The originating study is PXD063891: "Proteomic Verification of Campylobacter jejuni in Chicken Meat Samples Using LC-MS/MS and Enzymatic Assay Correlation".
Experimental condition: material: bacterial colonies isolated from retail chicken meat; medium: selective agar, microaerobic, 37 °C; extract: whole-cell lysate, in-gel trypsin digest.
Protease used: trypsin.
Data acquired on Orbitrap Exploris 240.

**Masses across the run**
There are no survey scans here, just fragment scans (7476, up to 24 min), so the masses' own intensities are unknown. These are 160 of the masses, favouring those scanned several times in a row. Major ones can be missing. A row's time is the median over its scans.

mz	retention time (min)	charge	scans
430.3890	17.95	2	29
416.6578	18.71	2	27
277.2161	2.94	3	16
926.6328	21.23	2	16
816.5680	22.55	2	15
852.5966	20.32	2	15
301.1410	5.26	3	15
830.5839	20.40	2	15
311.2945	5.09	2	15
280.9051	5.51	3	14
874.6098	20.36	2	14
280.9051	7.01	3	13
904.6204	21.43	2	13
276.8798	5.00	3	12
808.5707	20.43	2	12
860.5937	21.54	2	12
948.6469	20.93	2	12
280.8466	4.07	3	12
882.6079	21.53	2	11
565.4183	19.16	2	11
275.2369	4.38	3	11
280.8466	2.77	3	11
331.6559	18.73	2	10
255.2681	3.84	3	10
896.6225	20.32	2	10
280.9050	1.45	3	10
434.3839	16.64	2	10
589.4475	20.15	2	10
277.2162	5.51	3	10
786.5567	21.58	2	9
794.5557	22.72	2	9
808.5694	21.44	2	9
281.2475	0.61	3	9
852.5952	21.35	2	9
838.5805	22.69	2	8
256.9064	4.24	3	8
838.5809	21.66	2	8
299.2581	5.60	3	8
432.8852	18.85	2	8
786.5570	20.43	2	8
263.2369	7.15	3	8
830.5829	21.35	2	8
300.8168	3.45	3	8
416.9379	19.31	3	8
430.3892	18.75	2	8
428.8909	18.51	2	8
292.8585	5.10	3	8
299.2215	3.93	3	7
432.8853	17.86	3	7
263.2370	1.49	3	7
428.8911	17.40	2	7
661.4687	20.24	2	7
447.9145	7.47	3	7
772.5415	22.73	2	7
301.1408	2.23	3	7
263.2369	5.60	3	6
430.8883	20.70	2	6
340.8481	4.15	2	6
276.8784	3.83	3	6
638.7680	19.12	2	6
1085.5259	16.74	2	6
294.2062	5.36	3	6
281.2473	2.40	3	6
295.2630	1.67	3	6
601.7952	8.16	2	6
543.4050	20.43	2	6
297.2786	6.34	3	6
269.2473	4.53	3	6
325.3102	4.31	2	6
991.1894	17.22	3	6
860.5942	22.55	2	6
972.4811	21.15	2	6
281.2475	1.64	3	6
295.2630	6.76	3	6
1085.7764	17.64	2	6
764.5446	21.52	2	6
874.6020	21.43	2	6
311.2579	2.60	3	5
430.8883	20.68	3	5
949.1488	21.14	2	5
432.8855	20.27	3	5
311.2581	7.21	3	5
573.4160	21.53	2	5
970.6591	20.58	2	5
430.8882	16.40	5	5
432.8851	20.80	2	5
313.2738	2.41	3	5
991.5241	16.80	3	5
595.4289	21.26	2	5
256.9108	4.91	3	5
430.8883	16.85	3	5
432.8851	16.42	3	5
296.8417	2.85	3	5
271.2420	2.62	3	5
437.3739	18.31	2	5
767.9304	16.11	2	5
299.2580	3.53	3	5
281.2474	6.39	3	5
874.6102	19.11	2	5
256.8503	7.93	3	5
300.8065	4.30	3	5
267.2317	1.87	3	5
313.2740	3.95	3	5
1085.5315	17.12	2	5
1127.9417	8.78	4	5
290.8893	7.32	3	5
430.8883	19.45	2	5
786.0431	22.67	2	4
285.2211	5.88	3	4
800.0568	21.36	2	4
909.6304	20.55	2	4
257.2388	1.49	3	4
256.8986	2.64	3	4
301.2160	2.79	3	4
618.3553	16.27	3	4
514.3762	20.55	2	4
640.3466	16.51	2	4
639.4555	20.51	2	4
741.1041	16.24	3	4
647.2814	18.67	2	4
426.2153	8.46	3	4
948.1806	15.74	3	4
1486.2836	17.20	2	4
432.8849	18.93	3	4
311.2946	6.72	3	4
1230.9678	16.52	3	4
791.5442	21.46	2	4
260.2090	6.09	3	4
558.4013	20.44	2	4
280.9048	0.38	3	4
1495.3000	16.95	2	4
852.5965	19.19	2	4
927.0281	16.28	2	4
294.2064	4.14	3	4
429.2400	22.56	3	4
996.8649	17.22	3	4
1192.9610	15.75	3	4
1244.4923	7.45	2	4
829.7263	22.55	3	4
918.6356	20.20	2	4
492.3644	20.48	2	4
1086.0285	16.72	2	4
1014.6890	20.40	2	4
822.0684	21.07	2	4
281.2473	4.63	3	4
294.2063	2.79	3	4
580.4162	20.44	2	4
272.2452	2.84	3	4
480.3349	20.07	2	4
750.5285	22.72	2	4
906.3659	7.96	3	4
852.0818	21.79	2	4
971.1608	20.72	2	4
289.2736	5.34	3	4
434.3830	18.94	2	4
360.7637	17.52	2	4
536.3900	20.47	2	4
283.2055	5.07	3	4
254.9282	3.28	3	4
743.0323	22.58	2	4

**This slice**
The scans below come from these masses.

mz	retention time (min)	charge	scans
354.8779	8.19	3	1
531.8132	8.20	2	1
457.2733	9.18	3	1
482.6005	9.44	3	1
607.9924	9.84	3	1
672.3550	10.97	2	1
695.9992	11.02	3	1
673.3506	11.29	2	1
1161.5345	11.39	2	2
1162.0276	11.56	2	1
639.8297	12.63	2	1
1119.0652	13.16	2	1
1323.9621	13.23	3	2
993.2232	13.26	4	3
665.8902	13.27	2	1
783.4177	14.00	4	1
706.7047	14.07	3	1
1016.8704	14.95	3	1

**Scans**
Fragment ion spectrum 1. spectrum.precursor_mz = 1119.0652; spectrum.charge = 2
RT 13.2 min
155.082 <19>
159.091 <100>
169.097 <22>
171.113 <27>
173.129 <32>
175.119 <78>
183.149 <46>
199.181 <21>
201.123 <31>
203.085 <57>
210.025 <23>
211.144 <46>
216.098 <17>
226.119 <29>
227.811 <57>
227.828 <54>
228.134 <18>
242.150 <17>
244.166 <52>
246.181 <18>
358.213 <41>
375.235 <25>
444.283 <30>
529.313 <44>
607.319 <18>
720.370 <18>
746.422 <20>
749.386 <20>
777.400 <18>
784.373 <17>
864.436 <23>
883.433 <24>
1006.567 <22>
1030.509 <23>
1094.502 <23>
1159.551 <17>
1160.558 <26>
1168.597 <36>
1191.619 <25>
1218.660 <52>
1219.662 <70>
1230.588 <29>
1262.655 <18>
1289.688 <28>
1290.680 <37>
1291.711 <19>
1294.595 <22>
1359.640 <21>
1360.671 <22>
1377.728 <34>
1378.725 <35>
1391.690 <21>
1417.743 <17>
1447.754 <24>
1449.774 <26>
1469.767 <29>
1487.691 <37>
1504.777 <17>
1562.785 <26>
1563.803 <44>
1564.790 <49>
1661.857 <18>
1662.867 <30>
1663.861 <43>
Peak identities: y4 (444.283) | y8 (864.436) | y11 +DIV (1191.619) | y12 +A (1262.655) | y13 +E (1391.690) | a2 (199.181)
Rank 1: LLGTDAFQEADIVGMTMPVTK
P(correct): 90%

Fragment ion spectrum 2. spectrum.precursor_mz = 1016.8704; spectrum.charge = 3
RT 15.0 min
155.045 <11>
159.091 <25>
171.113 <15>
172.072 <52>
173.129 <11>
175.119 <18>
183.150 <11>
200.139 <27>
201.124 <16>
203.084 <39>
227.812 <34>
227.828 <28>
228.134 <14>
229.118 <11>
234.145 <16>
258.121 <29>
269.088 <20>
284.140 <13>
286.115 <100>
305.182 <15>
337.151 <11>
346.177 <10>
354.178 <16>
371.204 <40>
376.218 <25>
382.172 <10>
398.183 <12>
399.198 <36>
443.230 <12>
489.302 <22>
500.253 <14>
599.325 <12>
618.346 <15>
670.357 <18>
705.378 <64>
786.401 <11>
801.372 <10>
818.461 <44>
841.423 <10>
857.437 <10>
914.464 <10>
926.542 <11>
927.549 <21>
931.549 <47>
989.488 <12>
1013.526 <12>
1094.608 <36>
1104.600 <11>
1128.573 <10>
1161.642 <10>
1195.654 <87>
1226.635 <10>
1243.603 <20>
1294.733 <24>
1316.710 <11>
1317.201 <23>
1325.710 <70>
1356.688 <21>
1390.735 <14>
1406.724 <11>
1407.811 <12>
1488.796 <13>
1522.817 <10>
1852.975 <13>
Peak identities: y2 +SK (234.145) | y3 +A (305.182) | y4 +A (376.218) | y5 +L (489.302) | y6 +E (618.346) | y7 +S (705.378) | y8 +L (818.461) | y9 +L (931.549) | y10 +Y (1094.608) | y11 +T (1195.654) | y12 +V (1294.733) | y13 +L (1407.811) | y21 2+ (1104.600) | y25 2+ (1325.710) | b2 +GN (172.072) | b3 +N (286.115) | b4 +L (399.198) | b8 (841.423) | y25-H2O 2+ (1316.710) | y25-NH3 2+ (1317.201) | b2-NH3 (155.045) | b3-NH3 (269.088) | b4-NH3 (382.172) | a3 (258.121) | a4 (371.204) | int(LG) (171.113) | int(VT-CO) (173.129) | int(AK) (200.139) | int(VT) (201.124) | int(NL) (228.134) | int(DL) (229.118) | int(TML) (346.177) | int(LPTM) (443.230) | int(PTMLG) (500.253) | int(PTMLGV) (599.325)
Rank 1: GNNLPTMLGVAKDNTDLVTYLLSELAASK
P(correct): 99%

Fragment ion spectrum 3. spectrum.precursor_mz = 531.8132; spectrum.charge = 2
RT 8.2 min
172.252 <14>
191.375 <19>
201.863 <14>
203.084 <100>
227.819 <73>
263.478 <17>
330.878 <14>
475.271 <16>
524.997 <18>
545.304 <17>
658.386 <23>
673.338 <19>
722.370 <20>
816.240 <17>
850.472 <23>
Peak identities: y6 (722.370) | y7 +K (850.472) | y8 2+ +V (475.271)
Rank 1: LVKVEYSPK
P(correct): 90%

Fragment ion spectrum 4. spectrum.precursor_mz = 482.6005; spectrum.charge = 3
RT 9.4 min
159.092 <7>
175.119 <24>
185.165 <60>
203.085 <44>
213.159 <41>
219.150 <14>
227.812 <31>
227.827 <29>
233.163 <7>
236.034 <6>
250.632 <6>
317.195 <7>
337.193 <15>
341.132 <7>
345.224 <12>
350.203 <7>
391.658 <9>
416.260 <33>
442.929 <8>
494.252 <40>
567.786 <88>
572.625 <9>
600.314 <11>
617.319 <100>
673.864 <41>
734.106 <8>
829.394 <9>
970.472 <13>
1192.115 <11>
Peak identities: y1 +R (175.119) | y3 +AA (317.195) | y6 2+ +RAE (337.193) | y10 2+ (494.252) | y11 2+ +F (567.786) | y12 2+ +V (617.319) | y13 2+ +L (673.864) | b2 +VL (213.159) | y10-NH3 (970.472) | a2 (185.165)
Rank 1: VLVFAAGDRAEAAR
P(correct): 99%

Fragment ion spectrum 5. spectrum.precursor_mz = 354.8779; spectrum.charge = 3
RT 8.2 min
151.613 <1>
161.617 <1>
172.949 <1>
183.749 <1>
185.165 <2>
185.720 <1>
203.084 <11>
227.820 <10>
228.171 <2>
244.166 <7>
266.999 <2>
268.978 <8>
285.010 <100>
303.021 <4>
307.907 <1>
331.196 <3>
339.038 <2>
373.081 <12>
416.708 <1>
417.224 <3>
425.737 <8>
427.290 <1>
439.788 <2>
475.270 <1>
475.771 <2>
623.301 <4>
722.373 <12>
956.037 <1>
Peak identities: y2 +PK (244.166) | y3 +S (331.196) | y5 +EY (623.301) | y6 +V (722.373) | y7 2+ +K (425.737) | y8 2+ +V (475.270) | y7-NH3 2+ (417.224) | a2 (185.165)
Rank 1: LVKVEYSPK
P(correct): 99%

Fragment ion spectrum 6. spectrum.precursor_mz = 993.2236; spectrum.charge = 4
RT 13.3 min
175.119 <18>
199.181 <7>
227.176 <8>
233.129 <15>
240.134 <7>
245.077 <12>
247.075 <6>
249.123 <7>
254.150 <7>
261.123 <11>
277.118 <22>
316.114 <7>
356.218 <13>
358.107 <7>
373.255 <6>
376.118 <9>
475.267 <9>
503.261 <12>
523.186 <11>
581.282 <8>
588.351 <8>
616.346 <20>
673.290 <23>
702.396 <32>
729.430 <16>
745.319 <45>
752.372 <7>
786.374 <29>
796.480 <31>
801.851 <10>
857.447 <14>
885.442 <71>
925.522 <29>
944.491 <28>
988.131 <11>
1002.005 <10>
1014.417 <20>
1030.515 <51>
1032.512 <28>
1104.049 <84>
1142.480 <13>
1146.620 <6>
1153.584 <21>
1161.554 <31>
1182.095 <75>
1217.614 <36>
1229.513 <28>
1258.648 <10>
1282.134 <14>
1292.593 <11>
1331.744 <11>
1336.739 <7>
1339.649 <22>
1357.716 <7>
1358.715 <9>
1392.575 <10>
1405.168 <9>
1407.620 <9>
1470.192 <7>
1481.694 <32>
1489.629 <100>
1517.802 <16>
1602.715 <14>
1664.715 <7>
Peak identities: y1 +R (175.119) | y7 (796.480) | y8 +E (925.522) | y13 2+ (752.372) | y17 2+ (944.491) | y18 2+ +D (1002.005) | y19 2+ +G (1030.515) | y20 2+ +F (1104.049) | y21 2+ +V (1153.584) | y22 2+ +G (1182.095) | y23 2+ +A (1217.614) | y24 2+ +E (1282.134) | y25 2+ +D (1339.649) | y26 2+ +M (1405.168) | b6 (673.290) | b7 +L (786.374) | b8 +V (885.442) | b9 +F (1032.512) | b10 +E (1161.554) | b10 2+ (581.282) | b11 +M (1292.593) | b12 +D (1407.620) | b15 +EAG (1664.715) | a8 (857.447) | int(DE) (245.077) | int(MD) (247.075) | int(FE-CO) (249.123) | int(FE) (277.118) | int(DEA) (316.114) | int(EMD-H2O) (358.107) | int(EMD) (376.118) | int(FEMD) (523.186)
Rank 1: TREGNDLVFEMDEAGVFGDTALVFGQMDEPPGTRLR
P(correct): 99%

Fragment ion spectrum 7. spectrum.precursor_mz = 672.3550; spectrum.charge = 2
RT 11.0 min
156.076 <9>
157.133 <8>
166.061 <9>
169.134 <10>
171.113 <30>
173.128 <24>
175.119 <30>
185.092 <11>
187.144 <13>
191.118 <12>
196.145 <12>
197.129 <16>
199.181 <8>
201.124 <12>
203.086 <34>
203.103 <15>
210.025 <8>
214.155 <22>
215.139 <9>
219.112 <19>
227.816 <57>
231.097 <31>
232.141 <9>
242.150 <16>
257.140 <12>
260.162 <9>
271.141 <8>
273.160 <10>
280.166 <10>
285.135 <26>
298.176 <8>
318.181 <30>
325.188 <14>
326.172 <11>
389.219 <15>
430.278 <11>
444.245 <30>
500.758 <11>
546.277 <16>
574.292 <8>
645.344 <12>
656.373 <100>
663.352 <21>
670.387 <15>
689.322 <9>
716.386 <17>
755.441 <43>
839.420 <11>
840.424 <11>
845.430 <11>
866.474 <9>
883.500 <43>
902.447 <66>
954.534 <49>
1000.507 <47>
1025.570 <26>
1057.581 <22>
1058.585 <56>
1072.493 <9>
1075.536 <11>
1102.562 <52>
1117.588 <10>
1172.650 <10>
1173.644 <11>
Peak identities: y1 +R (175.119) | y2 +G (232.141) | y5 +WAG (546.277) | y6 +V (645.344) | y7 +A (716.386) | y8 +E (845.430) | y9 +G (902.447) | y11 +TV (1102.562) | b2 +QL (242.150) | b3-H2O (325.188) | b3-NH3 (326.172) | a2 (214.155) | precursor-H2O 2+ (663.352)
Rank 1: QLTVGEAVWAGGR
P(correct): 99%
Probably mixed in: AVFAAQVPEAALR/2 at m/z 671.88, with b2 (171.113) | b3 (318.181) | b4 (389.219) | y4 (430.278) | y6 (656.373) | y7 (755.441) | y8 (883.500) | y9 (954.534) | y10 (1025.570)

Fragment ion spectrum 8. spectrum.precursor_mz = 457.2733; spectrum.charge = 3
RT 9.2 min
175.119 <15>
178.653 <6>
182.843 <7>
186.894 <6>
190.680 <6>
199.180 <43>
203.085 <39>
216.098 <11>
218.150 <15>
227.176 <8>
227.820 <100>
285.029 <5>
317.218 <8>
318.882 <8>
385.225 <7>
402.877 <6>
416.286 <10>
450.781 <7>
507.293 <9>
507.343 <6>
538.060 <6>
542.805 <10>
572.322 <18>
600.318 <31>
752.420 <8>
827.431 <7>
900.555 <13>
Peak identities: y2 +AK (218.150) | y3 +V (317.218) | y4 +V (416.286) | y9 (900.555) | y9 2+ (450.781) | y11 2+ +NE (572.322) | b2 +LI (227.176) | a2 (199.180)
Rank 1: LINEGADKLVVAK
P(correct): 90%

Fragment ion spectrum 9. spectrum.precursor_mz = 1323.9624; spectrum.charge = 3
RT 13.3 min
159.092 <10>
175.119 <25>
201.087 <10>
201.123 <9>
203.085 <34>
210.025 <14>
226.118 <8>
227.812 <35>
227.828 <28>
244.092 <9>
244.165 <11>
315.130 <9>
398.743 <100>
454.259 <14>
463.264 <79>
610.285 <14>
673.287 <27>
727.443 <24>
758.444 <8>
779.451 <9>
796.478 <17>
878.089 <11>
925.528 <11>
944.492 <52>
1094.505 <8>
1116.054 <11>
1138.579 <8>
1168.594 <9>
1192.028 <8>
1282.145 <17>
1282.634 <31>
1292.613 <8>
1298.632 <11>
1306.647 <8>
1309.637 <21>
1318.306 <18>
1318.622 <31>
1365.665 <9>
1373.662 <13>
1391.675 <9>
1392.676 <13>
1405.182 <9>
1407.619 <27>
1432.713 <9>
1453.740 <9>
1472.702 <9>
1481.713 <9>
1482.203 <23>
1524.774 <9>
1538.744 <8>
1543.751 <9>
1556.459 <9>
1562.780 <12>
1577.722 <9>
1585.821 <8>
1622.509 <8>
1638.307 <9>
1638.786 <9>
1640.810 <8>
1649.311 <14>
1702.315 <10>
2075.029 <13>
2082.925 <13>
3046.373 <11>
The same neutral mass as scan 6, in a different charge state and at about the same time. Shared peaks include that scan's b11, b12, y1, y7, y8, y17 2+, y24 2+ and y26 2+.
Peak identities: y1 +R (175.119) | y7 (796.478) | y7 2+ (398.743) | y8 +E (925.528) | y8 2+ (463.264) | y17 2+ (944.492) | y24 2+ (1282.145) | y26 2+ +MD (1405.182) | y30 2+ (1649.311) | b6 (673.287) | b11 (1292.613) | b12 +D (1407.619) | b19 (2082.925) | y7-NH3 (779.451) | y8-H2O 2+ (454.259) | y11-NH3 (1282.634) | y30-NH3 2+ (1640.810) | precursor-NH3 3+ (1318.306) | int(EA) (201.087)
Rank 1: TREGNDLVFEMDEAGVFGDTALVFGQMDEPPGTRLR
P(correct): 60%
Alternatives: none of these (confidence 40%)

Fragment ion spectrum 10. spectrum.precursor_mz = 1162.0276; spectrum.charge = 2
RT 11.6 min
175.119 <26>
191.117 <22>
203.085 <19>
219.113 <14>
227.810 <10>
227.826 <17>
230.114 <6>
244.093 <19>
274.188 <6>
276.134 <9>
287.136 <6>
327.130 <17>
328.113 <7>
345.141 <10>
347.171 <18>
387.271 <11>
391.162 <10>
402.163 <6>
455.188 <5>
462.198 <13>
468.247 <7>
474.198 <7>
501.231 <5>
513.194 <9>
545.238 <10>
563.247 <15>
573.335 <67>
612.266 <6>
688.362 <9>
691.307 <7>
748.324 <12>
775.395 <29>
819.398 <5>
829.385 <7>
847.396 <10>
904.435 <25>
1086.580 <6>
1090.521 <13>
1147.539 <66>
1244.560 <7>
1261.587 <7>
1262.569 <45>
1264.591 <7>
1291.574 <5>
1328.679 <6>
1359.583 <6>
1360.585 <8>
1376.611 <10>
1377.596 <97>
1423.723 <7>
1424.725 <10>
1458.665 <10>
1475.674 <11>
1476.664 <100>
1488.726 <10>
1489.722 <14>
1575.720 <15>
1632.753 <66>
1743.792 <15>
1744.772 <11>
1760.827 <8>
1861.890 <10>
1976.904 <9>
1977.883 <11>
Peak identities: y1 +R (175.119) | y2 +V (274.188) | y3 +L (387.271) | y5 +GE (573.335) | y6 +D (688.362) | y7 +S (775.395) | y8 +E (904.435) | y9 +W (1090.521) | y10 +G (1147.539) | y11 +N[Deamidated] (1262.569) | y12 +D (1377.596) | y13 +V (1476.664) | y14 +V (1575.720) | y15 +G (1632.753) | y16 +Q (1760.827) | y18 +DT (1976.904) | b2 +AF (219.113) | b3 +Q (347.171) | b4 +D (462.198) | b5 +T (563.247) | b6 +Q (691.307) | b7 +G (748.324) | b8 +V (847.396) | y11-H2O (1244.560) | y12-H2O (1359.583) | y13-H2O (1458.665) | y16-NH3 (1743.792) | b5-H2O (545.238) | b8-H2O (829.385) | a2 (191.117) | a8 (819.398) | int(TQ) (230.114) | int(QD) (244.093) | int(FQ) (276.134) | int(TQG) (287.136) | int(QDT-H2O) (327.130) | int(QDT) (345.141) | int(FQD) (391.162) | int(DTQG) (402.163) | y12-H2O M+1 (1360.585)
Rank 1: AFQDTQGVVDN[Deamidated]GWESDGELVR
P(correct): 99%

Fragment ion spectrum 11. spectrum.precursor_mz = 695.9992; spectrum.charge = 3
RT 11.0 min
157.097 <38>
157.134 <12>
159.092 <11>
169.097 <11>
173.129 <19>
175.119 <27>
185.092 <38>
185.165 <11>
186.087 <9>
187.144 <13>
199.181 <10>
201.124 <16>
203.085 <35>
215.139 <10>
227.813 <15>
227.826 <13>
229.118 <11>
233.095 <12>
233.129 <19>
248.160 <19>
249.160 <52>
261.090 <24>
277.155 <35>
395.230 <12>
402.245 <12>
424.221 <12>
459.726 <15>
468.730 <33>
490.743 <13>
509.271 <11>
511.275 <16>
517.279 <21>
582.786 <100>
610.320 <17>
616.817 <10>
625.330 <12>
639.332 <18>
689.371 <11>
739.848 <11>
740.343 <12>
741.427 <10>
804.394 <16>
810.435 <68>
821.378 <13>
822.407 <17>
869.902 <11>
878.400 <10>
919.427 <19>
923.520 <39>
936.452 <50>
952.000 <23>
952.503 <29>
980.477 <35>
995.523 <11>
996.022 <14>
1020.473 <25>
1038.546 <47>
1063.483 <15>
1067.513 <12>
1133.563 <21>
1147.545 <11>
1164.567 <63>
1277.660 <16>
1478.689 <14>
Peak identities: y4 (424.221) | y7 +HWM (878.400) | y9 +GQ (1063.483) | y14 (1478.689) | y14 2+ (739.848) | y15 2+ +Y (821.378) | y16 2+ +P (869.902) | b2 +YL (277.155) | a2 (249.160) | imm. W (159.092) | y14 2+ M+1 (740.343)
Rank 1: YLAPYSGSAIGQHWMYGGK
P(correct): 90%

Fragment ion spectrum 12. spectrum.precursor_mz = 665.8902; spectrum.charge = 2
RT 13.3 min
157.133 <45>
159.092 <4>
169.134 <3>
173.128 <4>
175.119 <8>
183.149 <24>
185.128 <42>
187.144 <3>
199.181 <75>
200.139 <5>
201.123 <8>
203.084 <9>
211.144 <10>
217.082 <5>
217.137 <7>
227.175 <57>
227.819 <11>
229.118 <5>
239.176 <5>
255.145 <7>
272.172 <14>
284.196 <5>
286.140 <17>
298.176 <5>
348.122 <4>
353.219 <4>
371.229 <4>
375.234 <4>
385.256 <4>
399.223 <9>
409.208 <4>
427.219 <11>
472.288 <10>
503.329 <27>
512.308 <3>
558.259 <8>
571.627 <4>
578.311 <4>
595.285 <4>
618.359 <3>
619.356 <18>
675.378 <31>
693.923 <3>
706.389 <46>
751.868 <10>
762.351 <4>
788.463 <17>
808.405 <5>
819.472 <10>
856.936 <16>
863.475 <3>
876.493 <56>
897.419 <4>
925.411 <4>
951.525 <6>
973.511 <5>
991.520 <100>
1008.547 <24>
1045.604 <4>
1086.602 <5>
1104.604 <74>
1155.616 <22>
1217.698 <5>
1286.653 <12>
Peak identities: y1 +R (175.119) | y2 +P (272.172) | y3 +L (385.256) | y4 +S (472.288) | y5 +F (619.356) | y6 +S (706.389) | y7 +L (819.472) | y8 +G (876.493) | y9 +D (991.520) | y10 +I (1104.604) | y11 +L (1217.698) | b2 +LL (227.175) | b5 +IDG (512.308) | y2-NH3 (255.145) | y9-H2O (973.511) | y10-H2O (1086.602) | a2 (199.181) | int(LS-CO) (173.128) | int(LP-CO) (183.149) | int(LS) (201.123) | int(LP) (211.144) | int(ID) (229.118) | int(IDG) (286.140) | int(SLP) (298.176) | int(LIDG) (399.223)
Rank 1: LLIDGLSFSLPR
P(correct): 99%

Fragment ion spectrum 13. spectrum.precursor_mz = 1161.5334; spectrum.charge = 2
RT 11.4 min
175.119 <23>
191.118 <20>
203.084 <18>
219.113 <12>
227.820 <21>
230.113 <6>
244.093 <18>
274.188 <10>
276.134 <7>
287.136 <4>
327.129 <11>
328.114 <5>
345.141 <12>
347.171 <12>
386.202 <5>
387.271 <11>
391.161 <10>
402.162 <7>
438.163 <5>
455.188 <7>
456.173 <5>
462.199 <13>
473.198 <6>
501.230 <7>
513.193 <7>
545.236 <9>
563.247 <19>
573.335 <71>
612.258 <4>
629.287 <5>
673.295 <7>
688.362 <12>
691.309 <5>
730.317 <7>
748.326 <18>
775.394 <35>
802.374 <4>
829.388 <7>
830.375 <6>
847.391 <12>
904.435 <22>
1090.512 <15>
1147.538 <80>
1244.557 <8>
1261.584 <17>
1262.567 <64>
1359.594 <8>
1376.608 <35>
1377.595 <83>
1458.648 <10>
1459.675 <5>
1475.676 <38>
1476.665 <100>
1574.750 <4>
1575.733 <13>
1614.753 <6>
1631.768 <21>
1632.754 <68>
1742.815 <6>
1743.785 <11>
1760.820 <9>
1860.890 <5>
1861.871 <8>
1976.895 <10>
Against scan 10, the neutral mass is about 0.99 Da lighter. Recurring here: scan 10's y2, y3, y5, y6, y7, y8, y9 and y10. Moved by the same mass: that scan's y11 to 1261.584, y12 to 1376.608, y13 to 1475.676, y14 to 1574.750, y15 to 1631.768.
Peak identities: y1 +R (175.119) | y2 +V (274.188) | y3 +L (387.271) | y5 +GE (573.335) | y6 +D (688.362) | y7 +S (775.394) | y8 +E (904.435) | y9 +W (1090.512) | y10 +G (1147.538) | y11 +N (1261.584) | y12 +D (1376.608) | y13 +V (1475.676) | y14 +V (1574.750) | y15 +G (1631.768) | b2 +AF (219.113) | b3 +Q (347.171) | b4 +D (462.199) | b5 +T (563.247) | b6 +Q (691.309) | b7 +G (748.326) | b8 +V (847.391) | y11-NH3 (1244.557) | y13-NH3 (1458.648) | y15-NH3 (1614.753) | b5-H2O (545.236) | b6-H2O (673.295) | b7-H2O (730.317) | b8-H2O (829.388) | b8-NH3 (830.375) | a2 (191.118) | int(TQ) (230.113) | int(QD) (244.093) | int(FQ) (276.134) | int(TQG) (287.136) | int(QDT-H2O) (327.129) | int(QDT) (345.141) | int(TQGV) (386.202) | int(FQD) (391.161) | int(DTQG) (402.162) | int(QDTQ) (473.198)
Rank 1: AFQDTQGVVDNGWESDGELVR
P(correct): 99%

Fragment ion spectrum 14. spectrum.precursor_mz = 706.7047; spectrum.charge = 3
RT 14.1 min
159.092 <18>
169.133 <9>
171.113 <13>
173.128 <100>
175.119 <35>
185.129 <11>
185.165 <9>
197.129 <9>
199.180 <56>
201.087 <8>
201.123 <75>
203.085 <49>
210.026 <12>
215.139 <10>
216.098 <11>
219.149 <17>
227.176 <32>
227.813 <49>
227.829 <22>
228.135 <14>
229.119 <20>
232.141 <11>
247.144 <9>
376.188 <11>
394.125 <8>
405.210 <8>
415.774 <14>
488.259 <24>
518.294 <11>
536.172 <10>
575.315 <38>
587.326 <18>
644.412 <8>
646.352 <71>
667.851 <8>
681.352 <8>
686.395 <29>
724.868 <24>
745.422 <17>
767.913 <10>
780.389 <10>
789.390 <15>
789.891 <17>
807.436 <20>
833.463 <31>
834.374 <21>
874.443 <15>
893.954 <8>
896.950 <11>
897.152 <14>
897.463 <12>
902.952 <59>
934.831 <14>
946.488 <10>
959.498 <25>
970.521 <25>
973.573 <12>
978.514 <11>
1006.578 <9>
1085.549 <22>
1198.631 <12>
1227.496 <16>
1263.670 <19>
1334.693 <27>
Peak identities: y1 +R (175.119) | y4 +GQQ (488.259) | y5 +V (587.326) | y6 +V (686.395) | y7 +F (833.463) | y8 +H (970.521) | y9 +D (1085.549) | y10 +L (1198.631) | y11 2+ +Y (681.352) | y12 2+ +S (724.868) | y13 2+ +E (789.390) | y15 2+ +GL (874.443) | y16 2+ +G (902.952) | y17 2+ +L (959.498) | b2 +SL (201.123) | y13-H2O 2+ (780.389) | y16-H2O 2+ (893.954) | a2 (173.128) | int(LGG) (228.135) | y13 2+ M+1 (789.891)
Rank 1: SLLGGLESYLDHFVVGQQR
P(correct): 99%
Probably mixed in: M[Oxidation]IVMDDIYDDFVAGITER/3 at m/z 706.99, with y3 (405.210) | y4 (518.294) | y5 (575.315) | y6 (646.352) | y7 (745.422) | b7 (834.374) | b10 (1227.496)

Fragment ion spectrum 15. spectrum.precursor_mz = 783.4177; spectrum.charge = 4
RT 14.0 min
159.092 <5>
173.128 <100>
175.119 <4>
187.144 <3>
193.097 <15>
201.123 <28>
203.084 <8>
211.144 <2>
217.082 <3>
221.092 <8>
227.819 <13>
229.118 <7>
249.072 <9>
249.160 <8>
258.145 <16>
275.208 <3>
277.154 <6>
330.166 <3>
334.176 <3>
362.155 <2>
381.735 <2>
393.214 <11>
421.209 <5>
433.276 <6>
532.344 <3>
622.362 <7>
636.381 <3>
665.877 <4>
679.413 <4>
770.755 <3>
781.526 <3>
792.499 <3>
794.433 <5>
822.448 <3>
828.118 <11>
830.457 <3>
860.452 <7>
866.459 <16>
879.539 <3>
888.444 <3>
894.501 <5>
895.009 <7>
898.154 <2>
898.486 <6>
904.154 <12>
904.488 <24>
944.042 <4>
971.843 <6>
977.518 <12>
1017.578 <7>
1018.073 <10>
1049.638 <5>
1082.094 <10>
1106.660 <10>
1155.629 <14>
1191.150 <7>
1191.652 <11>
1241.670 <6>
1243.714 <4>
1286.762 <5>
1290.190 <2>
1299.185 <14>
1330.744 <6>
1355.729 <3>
Peak identities: y2 +KK (275.208) | y4 +GT (433.276) | y5 +V (532.344) | y6 +F (679.413) | y7 +L (792.499) | y10 +GSI (1049.638) | y11 +G (1106.660) | y12 +H (1243.714) | y12 2+ (622.362) | y13 +S (1330.744) | y13 2+ (665.877) | y16 2+ +ETV (830.457) | y17 2+ +K (894.501) | y18 2+ +V (944.042) | y19 2+ +F (1017.578) | y20 2+ +E (1082.094) | y21 2+ +F (1155.629) | y21 3+ (770.755) | y22 2+ +A (1191.150) | y22 3+ (794.433) | y23 2+ +T (1241.670) | y23 3+ (828.118) | y24 2+ +D (1299.185) | y24 3+ (866.459) | y25 2+ +I (1355.729) | y25 3+ (904.154) | y27 3+ +GY (977.518) | b2 +SL (201.123) | b3 +G (258.145) | b4 +Y (421.209) | y24-H2O 2+ (1290.190) | a2 (173.128) | a4 (393.214) | int(GY-CO) (193.097) | int(DT) (217.082) | int(GY) (221.092) | int(ID) (229.118) | int(YI-CO) (249.160) | int(YI) (277.154) | int(IDT) (330.166) | int(LGY) (334.176) | y17 2+ M+1 (895.009) | y25 3+ M+1 (904.488) | y19 2+ M+1 (1018.073) | y22 2+ M+1 (1191.652)
Rank 1: SLGYIDTAFEFVKETVSHGGSILFVGTKK
P(correct): 99%

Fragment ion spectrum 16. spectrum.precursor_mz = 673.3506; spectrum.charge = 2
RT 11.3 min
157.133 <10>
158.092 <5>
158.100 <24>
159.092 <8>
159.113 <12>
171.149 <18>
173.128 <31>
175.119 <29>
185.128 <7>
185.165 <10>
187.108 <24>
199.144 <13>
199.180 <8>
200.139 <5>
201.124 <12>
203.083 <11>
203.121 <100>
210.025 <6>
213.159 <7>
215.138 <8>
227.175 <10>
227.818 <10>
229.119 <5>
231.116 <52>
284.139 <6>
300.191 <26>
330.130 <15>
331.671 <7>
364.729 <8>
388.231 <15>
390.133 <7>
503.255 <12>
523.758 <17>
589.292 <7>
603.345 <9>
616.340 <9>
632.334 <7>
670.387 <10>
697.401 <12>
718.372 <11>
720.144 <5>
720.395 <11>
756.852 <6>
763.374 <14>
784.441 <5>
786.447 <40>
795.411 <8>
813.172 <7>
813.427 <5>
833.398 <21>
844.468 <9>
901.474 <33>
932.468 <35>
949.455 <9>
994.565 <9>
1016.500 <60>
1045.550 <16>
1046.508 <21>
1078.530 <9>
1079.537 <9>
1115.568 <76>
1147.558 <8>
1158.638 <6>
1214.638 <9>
Peak identities: y1 +R (175.119) | y6 (632.334) | y7 +M (763.374) | y8 +W (949.455) | y9 +P (1046.508) | y9 2+ (523.758) | y10 +T (1147.558) | b2 +VV (199.144) | b3 +T (300.191) | y1-NH3 (158.092) | a2 (171.149) | imm. W (159.092)
Rank 1: VVTPWMESGIAR
P(correct): 99%

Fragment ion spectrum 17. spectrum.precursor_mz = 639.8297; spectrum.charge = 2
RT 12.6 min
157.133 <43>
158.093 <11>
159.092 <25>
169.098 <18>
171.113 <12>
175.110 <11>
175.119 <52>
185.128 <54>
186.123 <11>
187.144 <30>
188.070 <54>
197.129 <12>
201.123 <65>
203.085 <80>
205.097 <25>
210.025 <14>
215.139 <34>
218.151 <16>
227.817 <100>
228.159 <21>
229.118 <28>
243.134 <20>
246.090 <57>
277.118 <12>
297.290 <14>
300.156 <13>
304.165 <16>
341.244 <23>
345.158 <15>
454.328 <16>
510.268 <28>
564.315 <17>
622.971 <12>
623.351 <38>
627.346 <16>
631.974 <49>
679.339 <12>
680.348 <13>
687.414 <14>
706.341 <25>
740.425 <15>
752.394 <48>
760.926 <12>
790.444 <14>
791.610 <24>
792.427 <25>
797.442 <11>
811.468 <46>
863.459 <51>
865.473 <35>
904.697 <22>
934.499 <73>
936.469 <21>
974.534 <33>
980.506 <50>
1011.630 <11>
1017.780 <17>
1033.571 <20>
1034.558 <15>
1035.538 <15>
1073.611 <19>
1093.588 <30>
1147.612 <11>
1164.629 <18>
Peak identities: y1 +R (175.119) | y4 +EFL (564.315) | y5 +D (679.339) | y6 +L (792.427) | y7 +A (863.459) | y8 +A (934.499) | y9 +V (1033.571) | y10 +N (1147.612) | b2 +MN (246.090) | b3 +V (345.158) | y1-NH3 (158.093)
Rank 1: MNVAALDEFLR
P(correct): 99%
Probably mixed in: LALDLEIATYR/2 at m/z 639.36, with b2 (185.128) | y4 (510.268) | y5 (623.351) | y6 (752.394) | y7 (865.473) | y8 (980.506) | y9 (1093.588) | y10 (1164.629)

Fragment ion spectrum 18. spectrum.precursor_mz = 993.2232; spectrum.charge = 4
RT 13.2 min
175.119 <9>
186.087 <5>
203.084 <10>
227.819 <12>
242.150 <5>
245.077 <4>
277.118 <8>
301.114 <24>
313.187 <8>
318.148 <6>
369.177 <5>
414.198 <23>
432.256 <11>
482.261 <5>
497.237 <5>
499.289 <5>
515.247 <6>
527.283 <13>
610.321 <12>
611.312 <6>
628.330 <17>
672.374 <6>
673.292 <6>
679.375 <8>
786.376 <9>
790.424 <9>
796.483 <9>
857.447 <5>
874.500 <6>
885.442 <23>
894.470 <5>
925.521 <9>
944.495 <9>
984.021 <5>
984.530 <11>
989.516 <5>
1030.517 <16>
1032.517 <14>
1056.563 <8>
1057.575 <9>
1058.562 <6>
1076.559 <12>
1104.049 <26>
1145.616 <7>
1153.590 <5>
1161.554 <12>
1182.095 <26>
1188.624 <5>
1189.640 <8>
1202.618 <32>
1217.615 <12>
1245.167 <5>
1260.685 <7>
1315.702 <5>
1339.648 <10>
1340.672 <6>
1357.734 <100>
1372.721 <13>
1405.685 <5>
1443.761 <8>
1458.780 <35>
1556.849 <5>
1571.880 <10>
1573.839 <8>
Same precursor as scan 6 and at about the same time. Shared peaks include that scan's y8, y17 2+, y19 2+, y20 2+, y21 2+, y22 2+, y23 2+ and y25 2+.
Peak identities: y1 +R (175.119) | y7 (796.483) | y8 +E (925.521) | y17 2+ (944.495) | y19 2+ +GD (1030.517) | y20 2+ +F (1104.049) | y21 2+ +V (1153.590) | y22 2+ +G (1182.095) | y23 2+ +A (1217.615) | y25 2+ +DE (1339.648) | b6 (673.292) | b7 +L (786.376) | b8 +V (885.442) | b9 +F (1032.517) | b10 +E (1161.554) | a8 (857.447) | int(EGN) (301.114)
Rank 1: TREGNDLVFEMDEAGVFGDTALVFGQMDEPPGTRLR
P(correct): 90%

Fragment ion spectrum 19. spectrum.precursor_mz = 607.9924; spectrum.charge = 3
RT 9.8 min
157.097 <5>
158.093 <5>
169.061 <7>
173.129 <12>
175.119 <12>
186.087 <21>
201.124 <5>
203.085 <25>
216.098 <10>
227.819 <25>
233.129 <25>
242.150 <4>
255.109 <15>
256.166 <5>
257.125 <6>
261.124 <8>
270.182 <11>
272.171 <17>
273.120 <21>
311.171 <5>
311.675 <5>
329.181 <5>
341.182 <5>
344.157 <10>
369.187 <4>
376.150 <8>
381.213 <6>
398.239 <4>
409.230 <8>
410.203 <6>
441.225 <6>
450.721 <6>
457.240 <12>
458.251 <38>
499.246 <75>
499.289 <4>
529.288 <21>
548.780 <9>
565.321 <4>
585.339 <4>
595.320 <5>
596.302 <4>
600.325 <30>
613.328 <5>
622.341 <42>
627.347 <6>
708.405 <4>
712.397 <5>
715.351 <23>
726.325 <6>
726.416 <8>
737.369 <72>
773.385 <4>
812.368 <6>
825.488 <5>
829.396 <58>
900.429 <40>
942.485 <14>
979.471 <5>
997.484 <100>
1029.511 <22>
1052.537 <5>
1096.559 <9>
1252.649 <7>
Peak identities: y1 +R (175.119) | y2 +P (272.171) | y3 +H (409.230) | y5 +GV (565.321) | y6 +G (622.341) | y6 2+ (311.675) | y7 +D (737.369) | y7 2+ (369.187) | y8 +Y (900.429) | y8 2+ (450.721) | y9 +P (997.484) | y9 2+ (499.246) | y10 +V (1096.559) | y10 2+ (548.780) | y12 +GV (1252.649) | b2 +IS (201.124) | b3 +Q (329.181) | b4 +Q (457.240) | b6 +LG (627.347) | b7 +V (726.416) | b8 +V (825.488) | y1-NH3 (158.093) | y9-H2O (979.471) | b3-H2O (311.171) | b7-H2O (708.405) | a2 (173.129) | int(GV) (157.097) | int(SQ) (216.098) | int(PY-CO) (233.129) | int(QL) (242.150) | int(GVV) (256.166) | int(QQ) (257.125) | int(PY) (261.124) | int(LGV) (270.182) | int(SQQ) (344.157) | int(PYD) (376.150) | int(QLGV) (398.239)
Rank 1: ISQQLGVVPYDGGVHPR
P(correct): 99%

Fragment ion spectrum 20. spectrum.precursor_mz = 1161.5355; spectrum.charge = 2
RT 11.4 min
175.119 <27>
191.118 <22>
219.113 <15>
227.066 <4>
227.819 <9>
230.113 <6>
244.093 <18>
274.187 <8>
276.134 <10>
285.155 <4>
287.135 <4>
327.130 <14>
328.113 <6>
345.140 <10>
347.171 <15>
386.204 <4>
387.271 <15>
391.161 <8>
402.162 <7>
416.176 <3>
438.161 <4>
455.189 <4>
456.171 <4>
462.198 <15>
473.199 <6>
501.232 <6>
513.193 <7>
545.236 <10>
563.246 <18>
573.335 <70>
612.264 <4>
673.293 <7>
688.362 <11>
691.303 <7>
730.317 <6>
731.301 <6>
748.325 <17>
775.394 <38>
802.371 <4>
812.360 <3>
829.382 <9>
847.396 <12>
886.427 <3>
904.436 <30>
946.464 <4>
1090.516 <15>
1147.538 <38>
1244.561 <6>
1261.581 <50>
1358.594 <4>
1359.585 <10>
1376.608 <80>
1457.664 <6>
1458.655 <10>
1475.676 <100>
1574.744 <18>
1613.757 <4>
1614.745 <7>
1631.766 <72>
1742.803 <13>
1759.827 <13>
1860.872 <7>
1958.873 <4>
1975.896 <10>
Same precursor as scan 13 and at about the same time. Recurring here: that scan's y8, y9, y10, y11, y12, y13, y14 and y15.
Peak identities: y1 +R (175.119) | y2 +V (274.187) | y3 +L (387.271) | y5 +GE (573.335) | y6 +D (688.362) | y7 +S (775.394) | y8 +E (904.436) | y9 +W (1090.516) | y10 +G (1147.538) | y11 +N (1261.581) | y12 +D (1376.608) | y13 +V (1475.676) | y14 +V (1574.744) | y15 +G (1631.766) | y16 +Q (1759.827) | y17 +T (1860.872) | y18 +D (1975.896) | b2 +AF (219.113) | b3 +Q (347.171) | b4 +D (462.198) | b5 +T (563.246) | b6 +Q (691.303) | b7 +G (748.325) | b8 +V (847.396) | b9 +V (946.464) | y8-H2O (886.427) | y11-NH3 (1244.561) | y12-H2O (1358.594) | y12-NH3 (1359.585) | y13-H2O (1457.664) | y13-NH3 (1458.655) | y15-H2O (1613.757) | y15-NH3 (1614.745) | y16-NH3 (1742.803) | y18-NH3 (1958.873) | b5-H2O (545.236) | b6-H2O (673.293) | b7-H2O (730.317) | b7-NH3 (731.301) | b8-H2O (829.382) | a2 (191.118) | int(TQ) (230.113) | int(QD) (244.093) | int(FQ) (276.134) | int(QGV) (285.155) | int(TQG) (287.135) | int(QDT-H2O) (327.130) | int(QDT) (345.140) | int(TQGV) (386.204) | int(FQD) (391.161) | int(DTQG) (402.162) | int(QDTQ) (473.199)
Rank 1: AFQDTQGVVDNGWESDGELVR
P(correct): 99%

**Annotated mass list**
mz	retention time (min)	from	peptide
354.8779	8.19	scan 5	LVKVEYSPK
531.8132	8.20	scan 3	LVKVEYSPK
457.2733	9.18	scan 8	LINEGADKLVVAK
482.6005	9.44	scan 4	VLVFAAGDRAEAAR
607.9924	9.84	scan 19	ISQQLGVVPYDGGVHPR
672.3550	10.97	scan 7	QLTVGEAVWAGGR
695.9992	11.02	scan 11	YLAPYSGSAIGQHWMYGGK
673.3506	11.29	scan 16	VVTPWMESGIAR
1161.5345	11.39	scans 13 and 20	AFQDTQGVVDNGWESDGELVR
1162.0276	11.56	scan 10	AFQDTQGVVDN[Deamidated]GWESDGELVR
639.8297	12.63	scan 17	MNVAALDEFLR
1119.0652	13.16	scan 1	LLGTDAFQEADIVGMTMPVTK
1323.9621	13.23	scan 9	TREGNDLVFEMDEAGVFGDTALVFGQMDEPPGTRLR (uncertain)
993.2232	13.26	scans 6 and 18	TREGNDLVFEMDEAGVFGDTALVFGQMDEPPGTRLR
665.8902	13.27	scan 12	LLIDGLSFSLPR
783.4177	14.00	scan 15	SLGYIDTAFEFVKETVSHGGSILFVGTKK
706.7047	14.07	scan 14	SLLGGLESYLDHFVVGQQR
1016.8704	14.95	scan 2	GNNLPTMLGVAKDNTDLVTYLLSELAASK